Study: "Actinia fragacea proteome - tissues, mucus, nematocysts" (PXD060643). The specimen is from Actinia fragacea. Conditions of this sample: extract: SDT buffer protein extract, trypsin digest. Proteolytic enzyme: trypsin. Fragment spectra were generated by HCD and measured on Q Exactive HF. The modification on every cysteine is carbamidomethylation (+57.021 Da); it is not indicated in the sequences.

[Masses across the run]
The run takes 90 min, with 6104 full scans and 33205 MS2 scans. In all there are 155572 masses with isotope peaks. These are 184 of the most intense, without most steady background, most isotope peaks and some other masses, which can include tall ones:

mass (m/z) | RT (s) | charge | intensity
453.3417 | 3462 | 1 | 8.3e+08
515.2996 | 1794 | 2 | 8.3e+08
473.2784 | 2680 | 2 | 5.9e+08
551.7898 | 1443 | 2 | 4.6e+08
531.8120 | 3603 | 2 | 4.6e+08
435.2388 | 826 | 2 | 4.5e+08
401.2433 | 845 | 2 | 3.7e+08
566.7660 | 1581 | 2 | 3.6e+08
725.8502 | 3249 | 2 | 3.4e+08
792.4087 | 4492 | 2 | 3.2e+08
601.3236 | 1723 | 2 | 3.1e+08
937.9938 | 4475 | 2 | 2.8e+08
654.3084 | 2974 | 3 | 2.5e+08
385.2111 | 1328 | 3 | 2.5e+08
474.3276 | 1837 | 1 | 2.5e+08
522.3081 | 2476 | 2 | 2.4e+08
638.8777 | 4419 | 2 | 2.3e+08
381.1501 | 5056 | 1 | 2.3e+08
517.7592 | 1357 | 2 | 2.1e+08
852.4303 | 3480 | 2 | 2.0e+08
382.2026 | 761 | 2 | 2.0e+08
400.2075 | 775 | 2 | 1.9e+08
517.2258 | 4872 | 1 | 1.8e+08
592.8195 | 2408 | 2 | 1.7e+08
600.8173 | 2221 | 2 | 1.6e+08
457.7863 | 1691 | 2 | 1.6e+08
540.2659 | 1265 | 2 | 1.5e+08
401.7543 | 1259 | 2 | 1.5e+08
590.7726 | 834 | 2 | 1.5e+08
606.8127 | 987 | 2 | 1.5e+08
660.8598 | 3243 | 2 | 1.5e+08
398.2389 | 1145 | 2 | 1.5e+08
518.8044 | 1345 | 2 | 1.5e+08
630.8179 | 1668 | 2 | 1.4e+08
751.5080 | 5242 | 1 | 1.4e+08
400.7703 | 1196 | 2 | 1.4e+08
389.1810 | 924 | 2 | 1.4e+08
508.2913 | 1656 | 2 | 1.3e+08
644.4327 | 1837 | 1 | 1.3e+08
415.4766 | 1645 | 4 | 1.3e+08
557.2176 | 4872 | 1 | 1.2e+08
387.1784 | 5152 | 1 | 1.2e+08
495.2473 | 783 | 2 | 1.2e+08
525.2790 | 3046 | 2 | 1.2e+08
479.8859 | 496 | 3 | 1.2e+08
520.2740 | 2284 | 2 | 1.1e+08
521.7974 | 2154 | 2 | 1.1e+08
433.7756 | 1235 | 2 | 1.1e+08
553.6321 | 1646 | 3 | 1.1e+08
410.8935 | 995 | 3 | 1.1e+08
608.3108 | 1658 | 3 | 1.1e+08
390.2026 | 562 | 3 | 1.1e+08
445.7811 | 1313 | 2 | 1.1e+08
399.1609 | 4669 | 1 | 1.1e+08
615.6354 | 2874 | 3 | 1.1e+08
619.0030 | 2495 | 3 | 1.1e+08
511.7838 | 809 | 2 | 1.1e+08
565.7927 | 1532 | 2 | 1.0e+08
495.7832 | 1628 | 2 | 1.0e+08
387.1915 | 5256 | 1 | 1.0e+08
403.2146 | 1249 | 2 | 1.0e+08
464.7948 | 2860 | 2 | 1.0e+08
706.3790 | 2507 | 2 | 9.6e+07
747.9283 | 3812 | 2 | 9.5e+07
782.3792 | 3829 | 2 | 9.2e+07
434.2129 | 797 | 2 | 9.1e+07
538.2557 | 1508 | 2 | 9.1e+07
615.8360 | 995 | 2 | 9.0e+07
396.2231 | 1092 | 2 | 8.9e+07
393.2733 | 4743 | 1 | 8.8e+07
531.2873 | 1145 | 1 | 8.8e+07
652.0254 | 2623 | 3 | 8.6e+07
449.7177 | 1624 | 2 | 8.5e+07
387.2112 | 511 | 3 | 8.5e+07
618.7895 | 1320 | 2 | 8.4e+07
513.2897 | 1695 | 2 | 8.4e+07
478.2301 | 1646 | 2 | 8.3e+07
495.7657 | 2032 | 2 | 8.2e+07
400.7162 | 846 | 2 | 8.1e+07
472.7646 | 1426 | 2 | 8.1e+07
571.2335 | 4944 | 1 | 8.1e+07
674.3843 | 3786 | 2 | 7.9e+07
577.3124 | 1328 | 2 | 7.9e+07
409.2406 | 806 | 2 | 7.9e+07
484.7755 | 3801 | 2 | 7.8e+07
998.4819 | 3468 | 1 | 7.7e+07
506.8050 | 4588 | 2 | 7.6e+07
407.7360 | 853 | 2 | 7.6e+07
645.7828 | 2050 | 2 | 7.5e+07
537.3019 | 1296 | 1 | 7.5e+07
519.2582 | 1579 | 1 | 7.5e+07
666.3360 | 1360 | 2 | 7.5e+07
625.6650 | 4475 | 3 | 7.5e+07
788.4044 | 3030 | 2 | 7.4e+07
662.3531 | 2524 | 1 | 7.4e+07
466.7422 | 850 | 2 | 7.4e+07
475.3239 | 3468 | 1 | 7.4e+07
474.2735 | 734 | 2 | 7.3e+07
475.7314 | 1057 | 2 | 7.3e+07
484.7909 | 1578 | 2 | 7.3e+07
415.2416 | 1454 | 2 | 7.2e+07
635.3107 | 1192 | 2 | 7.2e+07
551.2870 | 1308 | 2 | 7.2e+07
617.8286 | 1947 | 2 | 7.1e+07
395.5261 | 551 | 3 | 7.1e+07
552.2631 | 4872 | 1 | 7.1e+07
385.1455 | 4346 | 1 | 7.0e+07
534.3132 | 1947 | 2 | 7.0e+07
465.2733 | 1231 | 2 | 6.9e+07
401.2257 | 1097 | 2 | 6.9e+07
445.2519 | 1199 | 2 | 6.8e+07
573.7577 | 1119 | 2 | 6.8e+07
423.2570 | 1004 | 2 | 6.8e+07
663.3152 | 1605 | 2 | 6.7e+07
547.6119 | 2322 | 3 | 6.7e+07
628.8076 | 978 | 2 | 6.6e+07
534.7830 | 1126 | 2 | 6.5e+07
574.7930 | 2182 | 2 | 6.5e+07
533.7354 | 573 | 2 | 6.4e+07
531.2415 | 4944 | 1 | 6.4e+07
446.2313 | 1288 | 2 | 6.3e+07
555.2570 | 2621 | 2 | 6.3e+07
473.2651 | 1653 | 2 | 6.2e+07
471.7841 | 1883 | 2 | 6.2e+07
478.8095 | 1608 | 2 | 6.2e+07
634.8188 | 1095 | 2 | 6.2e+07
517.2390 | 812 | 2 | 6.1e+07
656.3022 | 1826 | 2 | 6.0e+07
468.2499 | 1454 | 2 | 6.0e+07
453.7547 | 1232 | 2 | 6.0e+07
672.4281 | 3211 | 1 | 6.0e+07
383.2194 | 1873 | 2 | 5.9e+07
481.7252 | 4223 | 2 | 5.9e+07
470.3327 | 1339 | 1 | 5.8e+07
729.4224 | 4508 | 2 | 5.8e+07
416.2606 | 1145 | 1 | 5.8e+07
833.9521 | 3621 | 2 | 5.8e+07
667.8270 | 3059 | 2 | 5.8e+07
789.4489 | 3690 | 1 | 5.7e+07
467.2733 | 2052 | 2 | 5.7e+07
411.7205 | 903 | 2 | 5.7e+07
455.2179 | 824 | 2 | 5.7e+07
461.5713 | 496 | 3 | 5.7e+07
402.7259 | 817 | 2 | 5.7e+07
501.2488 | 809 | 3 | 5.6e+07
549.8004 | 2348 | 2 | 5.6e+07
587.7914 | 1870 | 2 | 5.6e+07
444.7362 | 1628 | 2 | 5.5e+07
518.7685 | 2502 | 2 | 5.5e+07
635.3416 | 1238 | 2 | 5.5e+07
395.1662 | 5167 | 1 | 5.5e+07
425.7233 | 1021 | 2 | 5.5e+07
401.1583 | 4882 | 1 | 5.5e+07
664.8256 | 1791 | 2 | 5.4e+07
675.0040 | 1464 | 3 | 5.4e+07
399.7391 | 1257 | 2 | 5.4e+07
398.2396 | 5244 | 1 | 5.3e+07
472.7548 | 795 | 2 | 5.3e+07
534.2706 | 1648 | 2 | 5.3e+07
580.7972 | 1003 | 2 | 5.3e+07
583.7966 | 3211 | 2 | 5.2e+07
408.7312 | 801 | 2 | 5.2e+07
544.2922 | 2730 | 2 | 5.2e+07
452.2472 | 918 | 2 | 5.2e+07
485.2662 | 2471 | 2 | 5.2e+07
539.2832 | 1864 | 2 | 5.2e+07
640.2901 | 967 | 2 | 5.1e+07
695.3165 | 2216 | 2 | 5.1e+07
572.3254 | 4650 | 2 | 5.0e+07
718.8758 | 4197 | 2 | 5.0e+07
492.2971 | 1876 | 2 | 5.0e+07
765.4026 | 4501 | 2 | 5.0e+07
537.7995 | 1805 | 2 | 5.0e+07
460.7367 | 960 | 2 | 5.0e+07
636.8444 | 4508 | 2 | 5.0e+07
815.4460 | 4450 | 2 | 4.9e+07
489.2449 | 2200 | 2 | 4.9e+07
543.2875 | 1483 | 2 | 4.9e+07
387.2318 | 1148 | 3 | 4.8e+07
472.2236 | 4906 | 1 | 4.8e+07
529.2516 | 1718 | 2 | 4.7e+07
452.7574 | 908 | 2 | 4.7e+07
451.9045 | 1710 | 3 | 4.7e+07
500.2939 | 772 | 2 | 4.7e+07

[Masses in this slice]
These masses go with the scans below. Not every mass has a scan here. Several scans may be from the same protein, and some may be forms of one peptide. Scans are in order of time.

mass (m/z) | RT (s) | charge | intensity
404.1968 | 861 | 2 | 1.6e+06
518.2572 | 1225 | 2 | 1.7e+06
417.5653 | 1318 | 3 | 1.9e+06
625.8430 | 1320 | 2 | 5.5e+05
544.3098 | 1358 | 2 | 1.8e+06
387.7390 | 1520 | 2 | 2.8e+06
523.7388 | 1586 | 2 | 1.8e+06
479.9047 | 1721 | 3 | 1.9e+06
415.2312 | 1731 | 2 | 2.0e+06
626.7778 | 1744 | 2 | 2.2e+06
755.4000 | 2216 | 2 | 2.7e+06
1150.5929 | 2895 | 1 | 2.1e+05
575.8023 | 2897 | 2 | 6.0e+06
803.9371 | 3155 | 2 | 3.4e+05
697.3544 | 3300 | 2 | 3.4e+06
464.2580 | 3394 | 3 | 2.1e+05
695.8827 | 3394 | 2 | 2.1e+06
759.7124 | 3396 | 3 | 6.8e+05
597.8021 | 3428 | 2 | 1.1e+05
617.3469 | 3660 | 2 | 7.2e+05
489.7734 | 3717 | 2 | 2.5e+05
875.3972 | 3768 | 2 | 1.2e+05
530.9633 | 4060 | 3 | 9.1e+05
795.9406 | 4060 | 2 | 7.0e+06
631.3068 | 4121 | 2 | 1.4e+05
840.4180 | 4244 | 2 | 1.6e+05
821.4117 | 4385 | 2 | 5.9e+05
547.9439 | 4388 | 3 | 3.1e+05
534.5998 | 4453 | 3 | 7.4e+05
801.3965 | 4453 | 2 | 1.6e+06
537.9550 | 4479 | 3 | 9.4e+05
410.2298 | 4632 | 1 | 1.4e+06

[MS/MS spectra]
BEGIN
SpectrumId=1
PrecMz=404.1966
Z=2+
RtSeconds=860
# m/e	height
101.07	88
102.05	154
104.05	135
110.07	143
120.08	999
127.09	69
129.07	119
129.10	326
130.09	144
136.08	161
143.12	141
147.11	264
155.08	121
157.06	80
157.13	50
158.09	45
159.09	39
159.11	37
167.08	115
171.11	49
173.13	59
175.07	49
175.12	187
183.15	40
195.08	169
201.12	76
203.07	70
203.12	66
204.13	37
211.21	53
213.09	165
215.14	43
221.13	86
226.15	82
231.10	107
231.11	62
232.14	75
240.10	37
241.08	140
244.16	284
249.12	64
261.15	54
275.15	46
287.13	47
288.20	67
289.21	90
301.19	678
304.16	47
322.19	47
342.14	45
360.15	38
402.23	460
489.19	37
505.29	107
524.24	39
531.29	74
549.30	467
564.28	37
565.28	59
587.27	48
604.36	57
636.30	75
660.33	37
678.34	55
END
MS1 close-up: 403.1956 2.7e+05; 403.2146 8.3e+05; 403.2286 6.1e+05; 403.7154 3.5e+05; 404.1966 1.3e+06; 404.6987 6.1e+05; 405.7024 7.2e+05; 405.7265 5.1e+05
Assignment: EEFTGPK
Est. probability: 0.99
Next best: none
Fragment assignments:
147.11: y1
244.16: y2
301.19: y3
402.23: y4
549.30: y5
275.15: y5^2
678.34: y6
129.10: y1-H2O
130.09: y1-NH3
226.15: y2-H2O
531.29: y5-H2O
660.33: y6-H2O
241.08: b2-H2O
489.19: b4-H2O
102.05: a1
231.10: a2
127.09: int(GP-CO)
155.08: int(GP)
221.13: int(FT-CO)
231.11: int(FT-H2O)
249.12: int(FT)
120.08: imm. F

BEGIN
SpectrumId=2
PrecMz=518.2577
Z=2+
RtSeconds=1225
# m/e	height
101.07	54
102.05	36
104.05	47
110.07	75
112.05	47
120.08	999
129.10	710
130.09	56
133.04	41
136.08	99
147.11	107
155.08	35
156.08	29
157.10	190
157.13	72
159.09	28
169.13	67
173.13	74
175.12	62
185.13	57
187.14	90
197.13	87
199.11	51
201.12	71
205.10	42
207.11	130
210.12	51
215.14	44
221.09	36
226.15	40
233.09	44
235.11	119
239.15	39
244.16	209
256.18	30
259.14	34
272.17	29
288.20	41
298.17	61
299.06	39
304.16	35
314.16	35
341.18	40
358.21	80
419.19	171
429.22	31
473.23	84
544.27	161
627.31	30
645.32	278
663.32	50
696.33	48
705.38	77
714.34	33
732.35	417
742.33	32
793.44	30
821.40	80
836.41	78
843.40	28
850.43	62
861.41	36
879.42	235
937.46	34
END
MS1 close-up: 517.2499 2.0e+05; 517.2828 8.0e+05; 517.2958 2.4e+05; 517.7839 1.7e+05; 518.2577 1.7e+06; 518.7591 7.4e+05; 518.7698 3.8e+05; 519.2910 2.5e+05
Assignment: GVFSTADNPK
Est. probability: 0.99
Next best: none
Fragment assignments:
147.11: y1
244.16: y2
358.21: y3
473.23: y4
544.27: y5
645.32: y6
732.35: y7
879.42: y8
157.10: b2
304.16: b3
130.09: y1-NH3
226.15: y2-H2O
341.18: y3-NH3
627.31: y6-H2O
314.16: y6-H2O^2
714.34: y7-H2O
861.41: y8-H2O
129.10: a2
207.11: int(FS-CO)
235.11: int(FS)
120.08: imm. F

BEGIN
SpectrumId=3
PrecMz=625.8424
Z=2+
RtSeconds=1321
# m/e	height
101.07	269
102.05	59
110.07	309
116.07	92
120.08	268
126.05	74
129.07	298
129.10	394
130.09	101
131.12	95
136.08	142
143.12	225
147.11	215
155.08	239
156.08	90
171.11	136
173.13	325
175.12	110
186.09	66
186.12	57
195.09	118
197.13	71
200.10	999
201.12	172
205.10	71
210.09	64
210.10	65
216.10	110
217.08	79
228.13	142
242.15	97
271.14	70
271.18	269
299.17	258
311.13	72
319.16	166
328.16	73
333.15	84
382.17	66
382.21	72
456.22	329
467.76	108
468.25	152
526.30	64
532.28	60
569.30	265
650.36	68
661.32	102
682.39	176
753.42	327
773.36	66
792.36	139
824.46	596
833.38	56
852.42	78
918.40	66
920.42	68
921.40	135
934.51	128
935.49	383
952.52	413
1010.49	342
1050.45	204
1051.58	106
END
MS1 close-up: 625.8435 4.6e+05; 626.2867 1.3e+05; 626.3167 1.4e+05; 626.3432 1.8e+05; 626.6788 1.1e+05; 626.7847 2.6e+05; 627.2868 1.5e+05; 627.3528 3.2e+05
Assignment: GAAVQAAILHGDK
Est. probability: 0.99
Next best: none
Fragment assignments:
147.11: y1
319.16: y3
456.22: y4
753.42: y7
824.46: y8
952.52: y9
1051.58: y10
526.30: y10^2
129.07: b2
200.10: b3
299.17: b4
569.30: b7
682.39: b8
129.10: y1-H2O
130.09: y1-NH3
934.51: y9-H2O
935.49: y9-NH3
467.76: y9-H2O^2
468.25: y9-NH3^2
101.07: a2
271.18: a4
143.12: int(AV-CO)
171.11: int(AV)
195.09: int(HG)
228.13: int(VQ)
242.15: int(AAV)
271.14: int(QAA)
110.07: imm. H

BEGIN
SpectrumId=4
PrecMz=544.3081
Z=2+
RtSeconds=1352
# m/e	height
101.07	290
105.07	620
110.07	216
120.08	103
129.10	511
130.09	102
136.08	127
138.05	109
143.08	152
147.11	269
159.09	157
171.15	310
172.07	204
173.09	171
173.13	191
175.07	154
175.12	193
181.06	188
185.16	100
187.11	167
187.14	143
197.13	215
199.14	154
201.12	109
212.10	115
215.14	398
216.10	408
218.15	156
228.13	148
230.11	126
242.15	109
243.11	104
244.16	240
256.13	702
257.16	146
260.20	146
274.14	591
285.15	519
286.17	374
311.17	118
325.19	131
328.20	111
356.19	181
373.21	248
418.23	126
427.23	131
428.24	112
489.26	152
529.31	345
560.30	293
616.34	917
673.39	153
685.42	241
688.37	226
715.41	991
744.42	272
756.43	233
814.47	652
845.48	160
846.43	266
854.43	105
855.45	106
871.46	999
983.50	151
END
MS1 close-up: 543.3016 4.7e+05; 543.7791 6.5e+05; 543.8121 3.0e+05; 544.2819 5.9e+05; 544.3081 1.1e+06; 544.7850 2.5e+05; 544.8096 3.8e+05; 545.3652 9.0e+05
Assignment: SSVVVSGTPVR
Est. probability: 0.99
Next best: none
Fragment assignments:
175.12: y1
529.31: y5
715.41: y7
814.47: y8
175.07: b2
274.14: b3
373.21: b4
257.16: y2-NH3
256.13: b3-H2O
286.17: int(SVV)

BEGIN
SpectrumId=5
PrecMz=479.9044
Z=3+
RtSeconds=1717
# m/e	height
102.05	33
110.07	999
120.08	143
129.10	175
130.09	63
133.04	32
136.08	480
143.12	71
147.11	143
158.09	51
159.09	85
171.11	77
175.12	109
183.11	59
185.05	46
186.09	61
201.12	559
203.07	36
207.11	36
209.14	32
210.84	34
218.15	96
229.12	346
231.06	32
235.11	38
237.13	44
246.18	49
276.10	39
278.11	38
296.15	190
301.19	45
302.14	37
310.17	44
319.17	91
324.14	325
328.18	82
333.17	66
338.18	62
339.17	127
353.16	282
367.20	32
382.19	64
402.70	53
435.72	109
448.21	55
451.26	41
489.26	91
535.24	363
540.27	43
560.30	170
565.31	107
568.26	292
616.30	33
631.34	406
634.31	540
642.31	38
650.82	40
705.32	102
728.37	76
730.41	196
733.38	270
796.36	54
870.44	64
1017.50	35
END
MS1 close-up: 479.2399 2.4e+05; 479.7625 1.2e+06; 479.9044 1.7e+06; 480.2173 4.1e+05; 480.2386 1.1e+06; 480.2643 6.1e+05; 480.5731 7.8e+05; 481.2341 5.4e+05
Assignment: HWPFHVVSESGR
Est. probability: 0.99
Next best: none
Fragment assignments:
175.12: y1
319.17: y3
448.21: y4
535.24: y5
634.31: y6
733.38: y7
367.20: y7^2
870.44: y8
435.72: y8^2
1017.50: y9
650.82: y11^2
324.14: b2
568.26: b4
705.32: b5
353.16: b5^2
402.70: b6^2
158.09: y1-NH3
302.14: y3-NH3
616.30: y6-H2O
642.31: y11-NH3^2
296.15: a2
540.27: a4
209.14: int(HV-CO)
237.13: int(HV)
382.19: int(PFH)
102.05: imm. E
110.07: imm. H
120.08: imm. F
159.09: imm. W

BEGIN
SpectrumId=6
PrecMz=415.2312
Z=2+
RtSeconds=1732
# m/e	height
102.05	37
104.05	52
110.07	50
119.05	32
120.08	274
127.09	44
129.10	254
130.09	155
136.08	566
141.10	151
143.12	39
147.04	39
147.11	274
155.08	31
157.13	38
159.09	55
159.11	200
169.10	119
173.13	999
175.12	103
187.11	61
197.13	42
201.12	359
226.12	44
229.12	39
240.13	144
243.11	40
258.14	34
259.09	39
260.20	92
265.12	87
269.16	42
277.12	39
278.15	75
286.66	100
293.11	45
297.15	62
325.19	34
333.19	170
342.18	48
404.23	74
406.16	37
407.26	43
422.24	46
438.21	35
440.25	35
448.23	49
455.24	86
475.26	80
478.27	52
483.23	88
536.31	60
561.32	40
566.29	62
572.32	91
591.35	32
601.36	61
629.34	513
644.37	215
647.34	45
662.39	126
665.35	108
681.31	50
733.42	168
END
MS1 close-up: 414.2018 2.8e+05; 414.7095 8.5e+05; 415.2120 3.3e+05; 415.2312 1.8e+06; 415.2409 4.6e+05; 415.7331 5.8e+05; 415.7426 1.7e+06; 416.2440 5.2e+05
Assignment: SLGPAAWK
Est. probability: 0.99
Next best: none
Fragment assignments:
147.11: y1
333.19: y2
404.23: y3
475.26: y4
572.32: y5
286.66: y5^2
629.34: y6
201.12: b2
258.14: b3
129.10: y1-H2O
130.09: y1-NH3
278.15: y5-NH3^2
240.13: b3-H2O
173.13: a2
127.09: int(GP-CO)
141.10: int(PA-CO)
155.08: int(GP)
169.10: int(PA)
226.12: int(GPA)
297.15: int(GPAA)
159.09: imm. W

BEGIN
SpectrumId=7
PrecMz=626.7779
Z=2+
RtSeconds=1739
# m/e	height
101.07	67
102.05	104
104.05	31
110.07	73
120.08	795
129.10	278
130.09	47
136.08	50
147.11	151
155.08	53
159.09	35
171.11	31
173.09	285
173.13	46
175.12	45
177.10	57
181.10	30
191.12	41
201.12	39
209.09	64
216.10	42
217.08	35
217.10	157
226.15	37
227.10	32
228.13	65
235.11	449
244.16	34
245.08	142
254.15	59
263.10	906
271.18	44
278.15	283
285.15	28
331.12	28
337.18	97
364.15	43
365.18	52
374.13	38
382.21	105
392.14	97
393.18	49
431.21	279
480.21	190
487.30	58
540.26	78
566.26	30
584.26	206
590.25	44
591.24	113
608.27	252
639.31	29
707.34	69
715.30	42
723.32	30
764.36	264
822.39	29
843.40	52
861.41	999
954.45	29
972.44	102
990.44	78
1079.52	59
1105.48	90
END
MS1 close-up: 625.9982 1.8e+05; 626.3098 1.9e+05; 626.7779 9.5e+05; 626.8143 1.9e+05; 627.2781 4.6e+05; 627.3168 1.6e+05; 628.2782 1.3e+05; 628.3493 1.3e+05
Assignment: FDEPGVQSDMK
Est. probability: 0.99
Next best: none
Fragment assignments:
147.11: y1
278.15: y2
393.18: y3
480.21: y4
608.27: y5
707.34: y6
764.36: y7
861.41: y8
431.21: y8^2
990.44: y9
1105.48: y10
263.10: b2
392.14: b3
129.10: y1-H2O
130.09: y1-NH3
590.25: y5-H2O
591.24: y5-NH3
843.40: y8-H2O
972.44: y9-H2O
374.13: b3-H2O
235.11: a2
364.15: a3
155.08: int(PG)
209.09: int(EP-H2O)
216.10: int(QS)
217.08: int(DE-CO)
227.10: int(EP)
228.13: int(VQ)
245.08: int(DE)
254.15: int(PGV)
285.15: int(GVQ)
331.12: int(QSD)
382.21: int(PGVQ)
584.26: int(PGVQSD)
101.07: imm. Q
102.05: imm. E
104.05: imm. M
120.08: imm. F

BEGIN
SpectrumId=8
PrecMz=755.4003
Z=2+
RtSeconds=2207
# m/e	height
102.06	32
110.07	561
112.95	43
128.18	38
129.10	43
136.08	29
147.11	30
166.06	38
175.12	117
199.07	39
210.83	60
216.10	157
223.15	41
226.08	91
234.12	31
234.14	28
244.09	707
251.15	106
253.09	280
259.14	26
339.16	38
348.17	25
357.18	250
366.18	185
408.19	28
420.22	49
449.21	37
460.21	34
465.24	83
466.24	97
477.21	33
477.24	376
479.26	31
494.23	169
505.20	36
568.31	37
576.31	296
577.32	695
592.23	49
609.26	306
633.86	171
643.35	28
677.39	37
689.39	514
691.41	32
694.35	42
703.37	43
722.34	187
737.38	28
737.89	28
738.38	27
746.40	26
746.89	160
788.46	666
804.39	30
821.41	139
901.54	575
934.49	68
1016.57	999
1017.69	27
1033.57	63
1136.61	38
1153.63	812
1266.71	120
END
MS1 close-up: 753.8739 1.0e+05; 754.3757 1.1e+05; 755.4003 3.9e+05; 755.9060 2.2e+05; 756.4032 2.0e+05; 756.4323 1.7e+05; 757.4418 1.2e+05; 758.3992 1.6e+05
Assignment: NEIHDIVLVGGSTR
Est. probability: 0.99
Next best: none
Fragment assignments:
175.12: y1
420.22: y4
477.24: y5
576.31: y6
689.39: y7
788.46: y8
901.54: y9
1016.57: y10
1153.63: y11
577.32: y11^2
1266.71: y12
633.86: y12^2
244.09: b2
357.18: b3
494.23: b4
609.26: b5
722.34: b6
821.41: b7
934.49: b8
1033.57: b9
259.14: y2-NH3
460.21: y5-NH3
1136.61: y11-NH3
568.31: y11-H2O^2
226.08: b2-H2O
339.16: b3-H2O
477.21: b4-NH3
592.23: b5-NH3
804.39: b7-NH3
216.10: a2
466.24: a4
694.35: a6
746.40: prec-H2O^2
746.89: prec-NH3^2
223.15: int(IH-CO)
251.15: int(IH)
253.09: int(HD)
366.18: int(IHD)
465.24: int(HDIV)
479.26: int(IHDI)
102.06: imm. E
110.07: imm. H

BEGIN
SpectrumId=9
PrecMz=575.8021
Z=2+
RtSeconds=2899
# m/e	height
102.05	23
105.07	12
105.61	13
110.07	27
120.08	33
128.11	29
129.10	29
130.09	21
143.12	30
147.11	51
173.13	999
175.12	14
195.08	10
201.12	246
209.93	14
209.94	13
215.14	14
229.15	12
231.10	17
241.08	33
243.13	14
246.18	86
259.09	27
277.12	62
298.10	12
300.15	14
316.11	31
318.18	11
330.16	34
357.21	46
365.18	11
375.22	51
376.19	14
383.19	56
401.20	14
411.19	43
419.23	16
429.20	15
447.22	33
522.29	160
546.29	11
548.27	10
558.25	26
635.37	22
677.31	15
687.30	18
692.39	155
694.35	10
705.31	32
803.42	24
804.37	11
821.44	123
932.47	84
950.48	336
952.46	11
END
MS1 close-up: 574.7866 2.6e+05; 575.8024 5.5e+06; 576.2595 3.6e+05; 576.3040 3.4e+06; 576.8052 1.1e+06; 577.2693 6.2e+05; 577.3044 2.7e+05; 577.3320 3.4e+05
Assignment: SIEEGIFEVK
Est. probability: 0.99
Next best: none
Fragment assignments:
147.11: y1
246.18: y2
375.22: y3
522.29: y4
635.37: y5
692.39: y6
821.44: y7
950.48: y8
201.12: b2
330.16: b3
129.10: y1-H2O
130.09: y1-NH3
229.15: y2-NH3
357.21: y3-H2O
803.42: y7-H2O
932.47: y8-H2O
173.13: a2
215.14: int(IE-CO)
231.10: int(EE-CO)
241.08: int(EE-H2O)
243.13: int(IE)
259.09: int(EE)
277.12: int(FE)
298.10: int(EEG-H2O)
300.15: int(EGI)
316.11: int(EEG)
318.18: int(GIF)
376.19: int(FEV)
429.20: int(IEEG)
447.22: int(EGIF)
102.05: imm. E
120.08: imm. F

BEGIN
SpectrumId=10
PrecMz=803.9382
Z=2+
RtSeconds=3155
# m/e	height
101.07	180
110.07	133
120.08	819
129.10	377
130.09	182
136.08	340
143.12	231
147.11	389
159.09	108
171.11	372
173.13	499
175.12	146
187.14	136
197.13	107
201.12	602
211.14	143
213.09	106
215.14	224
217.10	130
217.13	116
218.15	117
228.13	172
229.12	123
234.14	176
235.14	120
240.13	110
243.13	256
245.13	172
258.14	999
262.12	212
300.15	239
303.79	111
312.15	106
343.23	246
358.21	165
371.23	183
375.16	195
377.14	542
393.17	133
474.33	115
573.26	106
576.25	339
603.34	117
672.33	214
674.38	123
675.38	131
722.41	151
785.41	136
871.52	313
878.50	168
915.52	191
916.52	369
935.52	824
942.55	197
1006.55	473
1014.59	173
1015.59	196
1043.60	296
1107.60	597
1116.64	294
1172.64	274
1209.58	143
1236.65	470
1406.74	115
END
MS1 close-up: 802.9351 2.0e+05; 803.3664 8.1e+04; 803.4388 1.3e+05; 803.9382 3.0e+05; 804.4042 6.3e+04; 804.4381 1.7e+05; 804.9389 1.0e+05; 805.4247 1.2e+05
Assignment: SLGLETAGGVM(ox)TTLIK
Est. probability: 0.99
Next best: none
Fragment assignments:
147.11: y1
474.33: y4
722.41: y6
878.50: y8
935.52: y9
1006.55: y10
1107.60: y11
1236.65: y12
1406.74: y14
201.12: b2
258.14: b3
371.23: b4
129.10: y1-H2O
130.09: y1-NH3
871.52: y9-CH4SO
942.55: y10-CH4SO
1043.60: y11-CH4SO
1172.64: y12-CH4SO
240.13: b3-H2O
173.13: a2
343.23: a4
300.15: int(GLE)

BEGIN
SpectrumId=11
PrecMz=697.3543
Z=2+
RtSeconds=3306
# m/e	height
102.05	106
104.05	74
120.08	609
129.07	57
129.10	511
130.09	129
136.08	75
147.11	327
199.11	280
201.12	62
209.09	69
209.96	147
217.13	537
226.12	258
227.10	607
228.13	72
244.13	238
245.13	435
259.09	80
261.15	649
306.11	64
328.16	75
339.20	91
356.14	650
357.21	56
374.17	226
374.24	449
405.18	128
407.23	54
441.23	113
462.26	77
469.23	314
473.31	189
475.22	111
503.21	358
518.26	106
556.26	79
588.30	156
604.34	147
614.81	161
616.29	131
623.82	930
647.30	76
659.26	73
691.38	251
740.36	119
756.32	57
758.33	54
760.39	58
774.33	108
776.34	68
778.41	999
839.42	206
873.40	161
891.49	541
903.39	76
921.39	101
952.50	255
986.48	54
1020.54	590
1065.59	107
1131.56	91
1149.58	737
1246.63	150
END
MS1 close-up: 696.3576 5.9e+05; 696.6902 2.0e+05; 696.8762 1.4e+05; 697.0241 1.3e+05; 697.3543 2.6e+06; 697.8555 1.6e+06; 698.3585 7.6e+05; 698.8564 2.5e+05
Assignment: FPEEISSMVLNK
Est. probability: 0.99
Next best: none
Fragment assignments:
147.11: y1
261.15: y2
374.24: y3
473.31: y4
604.34: y5
691.38: y6
778.41: y7
891.49: y8
1020.54: y9
1149.58: y10
1246.63: y11
623.82: y11^2
245.13: b2
374.17: b3
503.21: b4
616.29: b5
921.39: b8
129.10: y1-H2O
130.09: y1-NH3
244.13: y2-NH3
357.21: y3-NH3
760.39: y7-H2O
1131.56: y10-H2O
614.81: y11-H2O^2
903.39: b8-H2O
217.13: a2
475.22: a4
588.30: a5
199.11: int(PE-CO)
201.12: int(IS)
209.09: int(PE-H2O)
227.10: int(PE)
228.13: int(LN)
259.09: int(EE)
306.11: int(SSM)
356.14: int(PEE)
405.18: int(SSMV)
469.23: int(PEEI)
556.26: int(PEEIS)
102.05: imm. E
104.05: imm. M
120.08: imm. F

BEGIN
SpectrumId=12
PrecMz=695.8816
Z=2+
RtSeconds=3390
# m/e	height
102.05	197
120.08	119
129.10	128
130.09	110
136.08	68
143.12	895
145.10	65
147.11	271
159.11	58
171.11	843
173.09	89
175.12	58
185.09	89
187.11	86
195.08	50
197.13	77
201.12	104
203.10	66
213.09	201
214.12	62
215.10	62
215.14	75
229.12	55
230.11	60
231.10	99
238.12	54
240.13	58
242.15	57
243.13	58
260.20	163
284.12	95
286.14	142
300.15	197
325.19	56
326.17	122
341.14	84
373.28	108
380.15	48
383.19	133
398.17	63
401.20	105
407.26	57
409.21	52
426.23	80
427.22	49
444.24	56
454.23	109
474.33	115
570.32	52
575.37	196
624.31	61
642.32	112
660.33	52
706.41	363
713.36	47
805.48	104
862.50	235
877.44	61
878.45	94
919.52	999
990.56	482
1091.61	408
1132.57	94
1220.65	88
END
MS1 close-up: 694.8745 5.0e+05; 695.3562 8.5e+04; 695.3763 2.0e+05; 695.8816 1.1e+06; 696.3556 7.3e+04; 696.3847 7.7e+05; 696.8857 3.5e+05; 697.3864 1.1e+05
Assignment: GLETAGGVMTTLIK
Est. probability: 0.99
Next best: none
Fragment assignments:
147.11: y1
260.20: y2
373.28: y3
474.33: y4
575.37: y5
706.41: y6
805.48: y7
862.50: y8
919.52: y9
990.56: y10
1091.61: y11
1220.65: y12
171.11: b2
300.15: b3
401.20: b4
129.10: y1-H2O
130.09: y1-NH3
383.19: b4-H2O
454.23: b5-H2O
143.12: a2
145.10: int(TA-CO)
173.09: int(TA)
185.09: int(TT-H2O)
197.13: int(TL-H2O)
203.10: int(TT)
213.09: int(ET-H2O)
214.12: int(GGV)
215.14: int(TL)
230.11: int(TAG)
231.10: int(ET)
243.13: int(LE)
102.05: imm. E

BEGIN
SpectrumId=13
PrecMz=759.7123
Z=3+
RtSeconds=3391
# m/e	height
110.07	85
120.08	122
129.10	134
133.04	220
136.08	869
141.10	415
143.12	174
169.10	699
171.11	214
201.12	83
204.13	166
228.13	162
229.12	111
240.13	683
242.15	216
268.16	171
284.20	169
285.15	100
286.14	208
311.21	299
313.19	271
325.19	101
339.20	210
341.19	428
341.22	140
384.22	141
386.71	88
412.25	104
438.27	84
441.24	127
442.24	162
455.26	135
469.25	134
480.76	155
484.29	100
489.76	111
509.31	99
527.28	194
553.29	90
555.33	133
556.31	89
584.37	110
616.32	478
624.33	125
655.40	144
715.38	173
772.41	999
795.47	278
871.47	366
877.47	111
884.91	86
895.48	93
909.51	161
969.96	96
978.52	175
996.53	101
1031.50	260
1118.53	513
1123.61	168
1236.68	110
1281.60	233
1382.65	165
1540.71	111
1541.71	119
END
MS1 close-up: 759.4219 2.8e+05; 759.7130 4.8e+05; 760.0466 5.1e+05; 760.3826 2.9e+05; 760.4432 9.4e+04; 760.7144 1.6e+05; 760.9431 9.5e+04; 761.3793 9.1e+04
Assignment: APAVGIDLGTTYSCVGVFQHGK
Est. probability: 0.99
Next best: none
Fragment assignments:
204.13: y2
341.19: y3
469.25: y4
616.32: y5
715.38: y6
772.41: y7
386.71: y7^2
871.47: y8
1031.50: y9
1118.53: y10
1281.60: y11
1382.65: y12
1540.71: y14
884.91: y16^2
969.96: y18^2
169.10: b2
240.13: b3
339.20: b4
509.31: b6
624.33: b7
895.48: b10
996.53: b11
129.10: y1-H2O
877.47: b10-H2O
978.52: b11-H2O
141.10: a2
311.21: a4
143.12: int(AV-CO)
171.11: int(AV)
201.12: int(ID-CO)
228.13: int(AVG)
229.12: int(ID)
268.16: int(PAV)
286.14: int(GID)
325.19: int(PAVG)
341.22: int(AVGI)
438.27: int(PAVGI)
553.29: int(PAVGID)
110.07: imm. H
120.08: imm. F
133.04: imm. C(cam)
136.08: imm. Y
1541.71: y14 iso1

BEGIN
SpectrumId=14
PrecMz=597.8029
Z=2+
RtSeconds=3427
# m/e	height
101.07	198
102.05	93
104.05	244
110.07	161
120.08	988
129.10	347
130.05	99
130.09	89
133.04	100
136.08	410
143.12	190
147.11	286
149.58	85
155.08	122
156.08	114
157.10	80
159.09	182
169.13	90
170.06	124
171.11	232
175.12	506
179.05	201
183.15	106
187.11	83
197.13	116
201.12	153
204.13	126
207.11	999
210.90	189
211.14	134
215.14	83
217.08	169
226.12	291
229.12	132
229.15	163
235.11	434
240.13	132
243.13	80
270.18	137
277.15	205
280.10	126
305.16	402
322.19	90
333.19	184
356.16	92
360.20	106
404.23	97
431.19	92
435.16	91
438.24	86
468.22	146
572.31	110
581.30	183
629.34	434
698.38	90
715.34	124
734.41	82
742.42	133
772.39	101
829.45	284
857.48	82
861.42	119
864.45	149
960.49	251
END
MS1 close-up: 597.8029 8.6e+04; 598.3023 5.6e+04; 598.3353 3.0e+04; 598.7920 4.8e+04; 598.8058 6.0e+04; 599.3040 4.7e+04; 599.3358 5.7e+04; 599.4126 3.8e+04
Against scan 6, the neutral mass is about 365.14 Da heavier. The peaks in common include that scan's y1, y2, y3, y5 and y6.
Assignment: SFMSLGPAAWK
Est. probability: 0.99
Next best: none
Fragment assignments:
147.11: y1
333.19: y2
404.23: y3
572.31: y5
629.34: y6
742.42: y7
829.45: y8
960.49: y9
235.11: b2
129.10: y1-H2O
130.09: y1-NH3
435.16: b4-H2O
207.11: a2
226.12: int(GPA)
240.13: int(PAA)
104.05: imm. M
120.08: imm. F
159.09: imm. W

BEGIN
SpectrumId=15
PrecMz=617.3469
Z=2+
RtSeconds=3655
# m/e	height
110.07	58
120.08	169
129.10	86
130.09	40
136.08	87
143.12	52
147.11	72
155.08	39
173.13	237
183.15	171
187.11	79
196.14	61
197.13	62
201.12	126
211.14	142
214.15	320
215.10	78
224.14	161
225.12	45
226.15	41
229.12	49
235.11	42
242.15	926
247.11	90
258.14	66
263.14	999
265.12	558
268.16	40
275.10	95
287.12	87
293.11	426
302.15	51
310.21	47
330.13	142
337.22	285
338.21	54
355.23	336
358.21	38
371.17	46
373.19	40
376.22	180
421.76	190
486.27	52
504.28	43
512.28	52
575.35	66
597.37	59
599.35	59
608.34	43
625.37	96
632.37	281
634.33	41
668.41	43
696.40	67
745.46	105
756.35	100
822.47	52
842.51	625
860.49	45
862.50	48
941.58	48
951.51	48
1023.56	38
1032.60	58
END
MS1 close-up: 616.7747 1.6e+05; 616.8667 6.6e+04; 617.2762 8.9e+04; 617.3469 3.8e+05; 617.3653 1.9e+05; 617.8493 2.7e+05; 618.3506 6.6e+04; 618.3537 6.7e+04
Assignment: EYVPLGPFLAK
Est. probability: 0.99
Next best: none
Fragment assignments:
147.11: y1
575.35: y5
632.37: y6
745.46: y7
842.51: y8
421.76: y8^2
941.58: y9
293.11: b2
129.10: y1-H2O
130.09: y1-NH3
201.12: y2-NH3
275.10: b2-H2O
265.12: a2
608.34: prec-H2O^2
268.16: int(PLG)
302.15: int(GPF)
310.21: int(VPL)
358.21: int(PFL)
512.28: int(PLGPF)
625.37: int(PLGPFL)
120.08: imm. F
136.08: imm. Y

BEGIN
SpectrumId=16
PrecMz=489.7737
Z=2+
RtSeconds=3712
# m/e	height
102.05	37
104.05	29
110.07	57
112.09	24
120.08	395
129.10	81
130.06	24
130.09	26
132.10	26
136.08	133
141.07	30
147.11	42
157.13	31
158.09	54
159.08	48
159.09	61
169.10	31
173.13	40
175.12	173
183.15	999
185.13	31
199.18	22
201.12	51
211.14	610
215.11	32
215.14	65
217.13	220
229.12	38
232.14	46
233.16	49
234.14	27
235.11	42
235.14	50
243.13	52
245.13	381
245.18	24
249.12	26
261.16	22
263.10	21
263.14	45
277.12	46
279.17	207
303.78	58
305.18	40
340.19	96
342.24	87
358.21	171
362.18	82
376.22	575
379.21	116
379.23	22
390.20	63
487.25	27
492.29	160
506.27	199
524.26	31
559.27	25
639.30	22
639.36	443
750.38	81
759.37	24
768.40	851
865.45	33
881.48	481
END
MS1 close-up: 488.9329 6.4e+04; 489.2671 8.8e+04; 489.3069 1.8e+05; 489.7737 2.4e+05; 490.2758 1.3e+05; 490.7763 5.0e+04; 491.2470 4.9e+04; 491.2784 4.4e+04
Assignment: PLEFLFGR
Est. probability: 0.99
Next best: none
Fragment assignments:
175.12: y1
232.14: y2
379.21: y3
492.29: y4
639.36: y5
768.40: y6
881.48: y7
211.14: b2
340.19: b3
487.25: b4
158.09: y1-NH3
215.11: y2-NH3
362.18: y3-NH3
750.38: y6-H2O
183.15: a2
215.14: int(LE-CO)
233.16: int(FL-CO)
243.13: int(LE)
249.12: int(EF-CO)
261.16: int(FL)
277.12: int(EF)
390.20: int(LEF)
102.05: imm. E
112.09: imm. R-NH3
120.08: imm. F

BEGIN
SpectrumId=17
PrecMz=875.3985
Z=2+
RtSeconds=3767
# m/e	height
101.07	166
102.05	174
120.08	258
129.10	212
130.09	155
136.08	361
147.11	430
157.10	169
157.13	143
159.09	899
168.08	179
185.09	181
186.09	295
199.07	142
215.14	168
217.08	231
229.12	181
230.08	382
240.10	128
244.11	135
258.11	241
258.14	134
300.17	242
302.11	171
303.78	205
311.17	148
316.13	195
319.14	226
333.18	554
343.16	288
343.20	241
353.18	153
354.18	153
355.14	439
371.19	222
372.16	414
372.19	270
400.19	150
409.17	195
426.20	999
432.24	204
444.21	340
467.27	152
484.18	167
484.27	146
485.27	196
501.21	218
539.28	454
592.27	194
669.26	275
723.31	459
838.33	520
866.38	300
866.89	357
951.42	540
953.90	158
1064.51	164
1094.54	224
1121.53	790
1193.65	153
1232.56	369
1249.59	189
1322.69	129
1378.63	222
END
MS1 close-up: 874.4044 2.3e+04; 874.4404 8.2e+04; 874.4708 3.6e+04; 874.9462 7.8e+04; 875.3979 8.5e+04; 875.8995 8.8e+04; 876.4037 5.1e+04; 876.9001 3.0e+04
Assignment: QGWEQGLLDMCVGEK
Est. probability: 0.99
Next best: none
Fragment assignments:
147.11: y1
333.18: y3
432.24: y4
592.27: y5
723.31: y6
838.33: y7
951.42: y8
1064.51: y9
1121.53: y10
1249.59: y11
1378.63: y12
186.09: b2
372.16: b3
501.21: b4
129.10: y1-H2O
130.09: y1-NH3
258.14: y2-H2O
1232.56: y11-NH3
168.08: b2-H2O
355.14: b3-NH3
484.18: b4-NH3
669.26: b6-NH3
101.07: a1
866.38: prec-H2O^2
866.89: prec-NH3^2
157.10: int(VG)
229.12: int(LD)
240.10: int(EQ-H2O)
244.11: int(GW)
258.11: int(EQ)
316.13: int(WE)
102.05: imm. E
159.09: imm. W

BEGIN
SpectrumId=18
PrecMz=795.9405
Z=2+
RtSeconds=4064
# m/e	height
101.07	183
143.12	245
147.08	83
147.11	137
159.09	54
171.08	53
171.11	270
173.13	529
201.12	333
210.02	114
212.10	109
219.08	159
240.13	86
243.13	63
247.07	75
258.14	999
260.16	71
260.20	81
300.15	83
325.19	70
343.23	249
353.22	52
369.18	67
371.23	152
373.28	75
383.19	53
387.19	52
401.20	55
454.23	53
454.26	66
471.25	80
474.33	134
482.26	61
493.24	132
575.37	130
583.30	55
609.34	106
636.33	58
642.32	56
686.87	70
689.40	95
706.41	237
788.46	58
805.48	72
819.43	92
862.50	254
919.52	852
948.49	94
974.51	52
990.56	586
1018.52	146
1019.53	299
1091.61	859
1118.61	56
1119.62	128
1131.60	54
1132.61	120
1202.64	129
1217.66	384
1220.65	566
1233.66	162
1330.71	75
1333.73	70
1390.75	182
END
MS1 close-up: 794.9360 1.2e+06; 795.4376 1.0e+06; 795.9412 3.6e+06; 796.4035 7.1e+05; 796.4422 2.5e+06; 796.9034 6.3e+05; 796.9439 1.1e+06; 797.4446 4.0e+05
Compared with scan 10, this peptide measures about 16.00 Da lighter. Recurring here: scan 10's b2, b3, b4, y1 and y4. Moved by the same mass: scan 10's y6 to 706.41, y8 to 862.50, y9 to 919.52, y10 to 990.56, y11 to 1091.61.
Assignment: SLGLETAGGVMTTLIK
Est. probability: 0.99
Next best: none
Fragment assignments:
147.11: y1
260.20: y2
373.28: y3
474.33: y4
575.37: y5
706.41: y6
805.48: y7
862.50: y8
919.52: y9
990.56: y10
1091.61: y11
1220.65: y12
1333.73: y13
1390.75: y14
201.12: b2
258.14: b3
371.23: b4
1202.64: y12-H2O
686.87: y14-H2O^2
240.13: b3-H2O
353.22: b4-H2O
482.26: b5-H2O
583.30: b6-H2O
173.13: a2
343.23: a4
143.12: int(LG-CO)
171.11: int(LG)
243.13: int(LE)
300.15: int(GLE)
401.20: int(GLET)

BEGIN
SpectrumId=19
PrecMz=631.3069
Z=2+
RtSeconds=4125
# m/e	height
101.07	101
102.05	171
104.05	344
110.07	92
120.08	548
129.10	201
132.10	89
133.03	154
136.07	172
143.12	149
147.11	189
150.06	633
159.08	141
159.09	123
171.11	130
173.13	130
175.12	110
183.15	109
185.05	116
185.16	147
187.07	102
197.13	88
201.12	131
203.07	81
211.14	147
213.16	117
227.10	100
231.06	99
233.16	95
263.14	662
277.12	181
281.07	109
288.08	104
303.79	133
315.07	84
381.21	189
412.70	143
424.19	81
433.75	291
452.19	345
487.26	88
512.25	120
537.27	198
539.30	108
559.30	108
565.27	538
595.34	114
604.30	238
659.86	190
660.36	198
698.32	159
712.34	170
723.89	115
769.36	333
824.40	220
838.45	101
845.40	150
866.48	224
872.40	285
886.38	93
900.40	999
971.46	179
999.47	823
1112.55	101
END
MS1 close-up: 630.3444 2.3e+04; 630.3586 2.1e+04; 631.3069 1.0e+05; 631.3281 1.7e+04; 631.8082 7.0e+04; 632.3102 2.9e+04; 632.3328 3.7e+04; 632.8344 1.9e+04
Assignment: AQDHIFGMVLM
Est. probability: 0.99
Next best: none
Fragment assignments:
150.06: y1
263.14: y2
452.19: b4
565.27: b5
712.34: b6
769.36: b7
900.40: b8
999.47: b9
1112.55: b10
424.19: a4
537.27: a5
872.40: a8
185.16: int(VL-CO)
213.16: int(VL)
101.07: imm. Q
104.05: imm. M
110.07: imm. H
120.08: imm. F

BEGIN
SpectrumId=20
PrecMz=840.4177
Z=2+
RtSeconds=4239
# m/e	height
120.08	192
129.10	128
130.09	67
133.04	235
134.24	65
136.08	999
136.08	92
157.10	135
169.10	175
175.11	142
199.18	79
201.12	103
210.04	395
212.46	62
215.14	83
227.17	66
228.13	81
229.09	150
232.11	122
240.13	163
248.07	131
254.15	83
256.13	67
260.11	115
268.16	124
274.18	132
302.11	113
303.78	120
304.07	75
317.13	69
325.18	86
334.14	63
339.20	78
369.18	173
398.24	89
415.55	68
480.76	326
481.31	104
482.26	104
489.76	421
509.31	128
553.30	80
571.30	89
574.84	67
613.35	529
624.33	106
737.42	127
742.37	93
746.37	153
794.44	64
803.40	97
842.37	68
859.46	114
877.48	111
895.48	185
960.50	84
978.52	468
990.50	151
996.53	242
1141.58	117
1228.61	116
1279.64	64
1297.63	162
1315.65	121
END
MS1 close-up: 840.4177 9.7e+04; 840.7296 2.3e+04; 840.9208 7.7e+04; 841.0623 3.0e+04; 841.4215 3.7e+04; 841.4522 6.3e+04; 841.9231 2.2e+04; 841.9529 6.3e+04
Compared with scan 13, this peptide measures about 597.29 Da lighter. Shared peaks include that scan's b2, b3, b4, b6, b7, b10 and b11. Moved by the same mass: that scan's y7 to 175.11 (y2 here), y8 to 274.18 (y3 here).
Assignment: APAVGIDLGTTYSCVGV
Est. probability: 0.99
Next best: none
Fragment assignments:
175.11: y2
274.18: y3
169.10: b2
240.13: b3
339.20: b4
509.31: b6
624.33: b7
737.42: b8
794.44: b9
895.48: b10
996.53: b11
157.10: y2-H2O
877.48: b10-H2O
978.52: b11-H2O
1141.58: b12-H2O
1228.61: b13-H2O
481.31: a6
228.13: int(AVG)
268.16: int(PAV)
317.13: int(CVG)
325.18: int(PAVG)
553.30: int(PAVGID)
133.04: imm. C(cam)
136.08: imm. Y

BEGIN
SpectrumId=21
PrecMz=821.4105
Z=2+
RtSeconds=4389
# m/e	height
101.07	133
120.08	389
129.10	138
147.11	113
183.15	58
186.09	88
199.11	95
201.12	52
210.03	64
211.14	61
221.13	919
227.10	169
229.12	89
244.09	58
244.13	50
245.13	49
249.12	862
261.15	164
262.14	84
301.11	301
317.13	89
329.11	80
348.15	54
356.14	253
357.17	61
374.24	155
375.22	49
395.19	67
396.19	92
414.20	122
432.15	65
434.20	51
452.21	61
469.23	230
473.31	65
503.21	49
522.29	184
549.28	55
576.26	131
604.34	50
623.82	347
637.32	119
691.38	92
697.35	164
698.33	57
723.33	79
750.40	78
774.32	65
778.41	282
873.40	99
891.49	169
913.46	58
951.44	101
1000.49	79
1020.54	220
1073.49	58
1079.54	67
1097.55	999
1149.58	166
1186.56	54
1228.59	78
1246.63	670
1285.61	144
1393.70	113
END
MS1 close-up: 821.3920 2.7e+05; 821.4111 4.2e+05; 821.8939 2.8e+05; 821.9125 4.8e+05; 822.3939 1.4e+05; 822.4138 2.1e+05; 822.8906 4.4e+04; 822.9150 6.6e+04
Compared with scan 11, the neutral mass is about 248.11 Da heavier. The peaks in common include that scan's y5, y6, y7, y8, y9, y10, y11 and y11^2.
Assignment: TFFPEEISSMVLNK
Est. probability: 0.99
Next best: none
Fragment assignments:
147.11: y1
261.15: y2
374.24: y3
473.31: y4
604.34: y5
691.38: y6
778.41: y7
891.49: y8
1020.54: y9
1149.58: y10
1246.63: y11
623.82: y11^2
1393.70: y12
697.35: y12^2
249.12: b2
396.19: b3
951.44: b8
129.10: y1-H2O
244.13: y2-NH3
221.13: a2
199.11: int(PE-CO)
201.12: int(IS)
227.10: int(PE)
245.13: int(FP)
356.14: int(PEE)
503.21: int(FPEE)
120.08: imm. F
Likely co-fragmented peptide: IDQGMPSYLDFLDK, charge 2, m/z 821.39; its peaks: b2 229.12, y2 262.14, b3 357.17, y3 375.22, b4 414.20, y4 522.29, y5 637.32, y6 750.40, y7 913.46, y8 1000.49, y9 1097.55, y10 1228.59, y11 1285.61

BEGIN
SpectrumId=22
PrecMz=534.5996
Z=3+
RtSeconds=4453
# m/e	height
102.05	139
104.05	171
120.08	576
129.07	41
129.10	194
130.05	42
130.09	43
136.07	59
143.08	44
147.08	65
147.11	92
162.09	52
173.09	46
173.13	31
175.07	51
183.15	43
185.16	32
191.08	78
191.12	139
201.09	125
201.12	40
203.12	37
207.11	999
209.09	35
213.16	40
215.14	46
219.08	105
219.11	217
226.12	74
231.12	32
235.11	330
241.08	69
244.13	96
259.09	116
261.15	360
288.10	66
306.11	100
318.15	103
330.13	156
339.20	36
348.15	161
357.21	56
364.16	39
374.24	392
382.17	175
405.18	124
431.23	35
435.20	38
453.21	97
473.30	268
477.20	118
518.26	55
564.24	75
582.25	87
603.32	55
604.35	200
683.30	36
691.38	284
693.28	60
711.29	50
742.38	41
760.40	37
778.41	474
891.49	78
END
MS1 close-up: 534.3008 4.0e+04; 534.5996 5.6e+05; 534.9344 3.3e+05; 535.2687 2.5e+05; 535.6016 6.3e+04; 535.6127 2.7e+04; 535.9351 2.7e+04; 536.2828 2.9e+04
Assignment: SFFAEEISSMVLNK
Est. probability: 0.99
Next best: none
Fragment assignments:
147.11: y1
261.15: y2
374.24: y3
473.30: y4
604.35: y5
691.38: y6
778.41: y7
891.49: y8
235.11: b2
382.17: b3
453.21: b4
582.25: b5
711.29: b6
129.10: y1-H2O
130.09: y1-NH3
244.13: y2-NH3
357.21: y3-NH3
760.40: y7-H2O
364.16: b3-H2O
435.20: b4-H2O
564.24: b5-H2O
693.28: b6-H2O
207.11: a2
683.30: a6
147.08: int(SS-CO)
173.09: int(AE-CO)
173.13: int(IS-CO)
175.07: int(SS)
185.16: int(VL-CO)
191.08: int(SM-CO)
191.12: int(FA-CO)
201.09: int(AE)
201.12: int(IS)
203.12: int(MV-CO)
213.16: int(VL)
219.08: int(SM)
219.11: int(FA)
231.12: int(MV)
241.08: int(EE-H2O)
259.09: int(EE)
288.10: int(SSM-H2O)
306.11: int(SSM)
318.15: int(SMV)
330.13: int(AEE)
348.15: int(FAE)
405.18: int(SSMV)
431.23: int(SMVL)
477.20: int(FAEE)
102.05: imm. E
104.05: imm. M
120.08: imm. F

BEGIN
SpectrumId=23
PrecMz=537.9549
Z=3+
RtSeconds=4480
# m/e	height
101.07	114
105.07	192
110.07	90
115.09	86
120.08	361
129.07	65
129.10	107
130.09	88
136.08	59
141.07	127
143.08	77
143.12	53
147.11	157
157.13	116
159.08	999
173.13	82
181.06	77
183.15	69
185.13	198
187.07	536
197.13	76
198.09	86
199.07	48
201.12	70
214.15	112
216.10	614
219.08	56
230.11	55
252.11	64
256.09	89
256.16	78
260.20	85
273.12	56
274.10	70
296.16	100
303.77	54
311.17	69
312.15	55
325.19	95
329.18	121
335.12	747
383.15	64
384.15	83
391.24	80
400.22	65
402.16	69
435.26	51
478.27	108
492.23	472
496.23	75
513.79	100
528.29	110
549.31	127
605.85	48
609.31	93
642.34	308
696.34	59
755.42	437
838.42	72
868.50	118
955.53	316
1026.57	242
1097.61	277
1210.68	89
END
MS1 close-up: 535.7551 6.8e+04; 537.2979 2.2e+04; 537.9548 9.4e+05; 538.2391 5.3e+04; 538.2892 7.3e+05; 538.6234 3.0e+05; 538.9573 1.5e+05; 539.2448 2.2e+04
Assignment: DASQIAASIINHMLK
Est. probability: 0.99
Next best: none
Fragment assignments:
147.11: y1
260.20: y2
391.24: y3
528.29: y4
642.34: y5
755.42: y6
868.50: y7
955.53: y8
478.27: y8^2
1026.57: y9
513.79: y9^2
1097.61: y10
549.31: y10^2
1210.68: y11
605.85: y11^2
187.07: b2
274.10: b3
402.16: b4
129.10: y1-H2O
130.09: y1-NH3
256.09: b3-H2O
384.15: b4-H2O
159.08: a2
115.09: int(AA-CO)
143.08: int(AA)
157.13: int(IA-CO)
173.13: int(SI-CO)
185.13: int(IA)
198.09: int(SQ-H2O)
201.12: int(SI)
216.10: int(SQ)
230.11: int(AAS)
252.11: int(NH)
256.16: int(IAA)
311.17: int(SQI-H2O)
329.18: int(SQI)
383.15: int(NHM)
400.22: int(ASQI)
496.23: int(INHM)
101.07: imm. Q
110.07: imm. H

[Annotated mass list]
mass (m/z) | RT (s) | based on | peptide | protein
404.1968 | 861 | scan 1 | EEFTGPK | peptidylprolyl isomerase (A0A6P8HPY9)
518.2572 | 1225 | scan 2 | GVFSTADNPK | Fumarylacetoacetase (A0A6P8HUT2)
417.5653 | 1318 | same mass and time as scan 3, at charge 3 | GAAVQAAILHGDK | Heat shock cognate 71 kDa protein (A0A6P8HFH9)
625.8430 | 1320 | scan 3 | GAAVQAAILHGDK | Heat shock cognate 71 kDa protein (A0A6P8HFH9)
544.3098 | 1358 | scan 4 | SSVVVSGTPVR | Fumarylacetoacetase (A0A6P8HUT2)
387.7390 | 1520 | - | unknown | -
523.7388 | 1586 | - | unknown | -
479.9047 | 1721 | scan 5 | HWPFHVVSESGR | Heat shock cognate 71 kDa protein (A0A6P8HFH9)
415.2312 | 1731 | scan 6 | SLGPAAWK | Fumarylacetoacetase (A0A6P8HUT2)
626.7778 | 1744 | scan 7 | FDEPGVQSDMK | a variant or close relative of Heat shock cognate 71 kDa protein (A0A6P8HFH9)
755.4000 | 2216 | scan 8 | NEIHDIVLVGGSTR | Heat shock cognate 71 kDa protein (A0A6P8HFH9)
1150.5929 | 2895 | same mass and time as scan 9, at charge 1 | SIEEGIFEVK | Heat shock cognate 71 kDa protein (A0A6P8HFH9)
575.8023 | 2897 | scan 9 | SIEEGIFEVK | Heat shock cognate 71 kDa protein (A0A6P8HFH9)
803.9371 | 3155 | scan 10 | SLGLETAGGVM(ox)TTLIK | Heat shock cognate 71 kDa protein (A0A6P8HFH9)
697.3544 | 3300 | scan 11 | FPEEISSMVLNK | a variant or close relative of Heat shock cognate 71 kDa protein (A0A6P8HFH9)
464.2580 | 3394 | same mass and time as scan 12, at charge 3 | GLETAGGVMTTLIK | Heat shock cognate 71 kDa protein (A0A6P8HFH9)
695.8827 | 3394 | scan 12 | GLETAGGVMTTLIK | Heat shock cognate 71 kDa protein (A0A6P8HFH9)
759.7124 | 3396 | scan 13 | APAVGIDLGTTYSCVGVFQHGK | Heat shock cognate 71 kDa protein (A0A6P8HFH9)
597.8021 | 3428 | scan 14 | SFMSLGPAAWK | Fumarylacetoacetase (A0A6P8HUT2)
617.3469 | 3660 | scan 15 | EYVPLGPFLAK | Fumarylacetoacetase (A0A6P8HUT2)
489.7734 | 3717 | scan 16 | PLEFLFGR | Charged multivesicular body protein 2a-like (A0A6P8I1Q4)
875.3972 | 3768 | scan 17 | QGWEQGLLDMCVGEK | peptidylprolyl isomerase (A0A6P8HPY9)
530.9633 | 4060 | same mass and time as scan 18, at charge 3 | SLGLETAGGVMTTLIK | Heat shock cognate 71 kDa protein (A0A6P8HFH9)
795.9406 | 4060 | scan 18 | SLGLETAGGVMTTLIK | Heat shock cognate 71 kDa protein (A0A6P8HFH9)
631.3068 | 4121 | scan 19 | AQDHIFGMVLM | Fumarylacetoacetase (A0A6P8HUT2)
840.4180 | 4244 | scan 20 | APAVGIDLGTTYSCVGV | Heat shock cognate 71 kDa protein (A0A6P8HFH9)
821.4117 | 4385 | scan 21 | TFFPEEISSMVLNK | a variant or close relative of Heat shock cognate 71 kDa protein (A0A6P8HFH9)
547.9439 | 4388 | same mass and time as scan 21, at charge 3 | TFFPEEISSMVLNK | a variant or close relative of Heat shock cognate 71 kDa protein (A0A6P8HFH9)
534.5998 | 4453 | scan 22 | SFFAEEISSMVLNK | Heat shock cognate 71 kDa protein (A0A6P8HFH9)
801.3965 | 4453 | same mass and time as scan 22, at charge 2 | SFFAEEISSMVLNK | Heat shock cognate 71 kDa protein (A0A6P8HFH9)
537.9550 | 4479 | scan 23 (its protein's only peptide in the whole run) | DASQIAASIINHMLK | Protein SCO1 homolog, mitochondrial-like (A0A6P8HL88) (rests on one peptide)
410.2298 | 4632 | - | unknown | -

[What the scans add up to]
- Scans 1 and 17: 2 peptides of peptidylprolyl isomerase (LOC116294251, A0A6P8HPY9, Actinia tenebrosa). These scans cover residues 82-96 and 198-204 of its 208 residues.
- Scans 2, 4, 6, 14, 15 and 19: 6 peptides of Fumarylacetoacetase (LOC116295459, A0A6P8HUT2, Actinia tenebrosa). These scans cover residues 20-29, 69-79, 164-174, 221-231 and 243-253 of its 418 residues.
- Scans 3, 5, 7, 8, 9, 10, 11, 12, 13, 18, 20, 21 and 22: 12 peptides of Heat shock cognate 71 kDa protein (LOC116288647, A0A6P8HFH9, Actinia tenebrosa) or of its close relatives.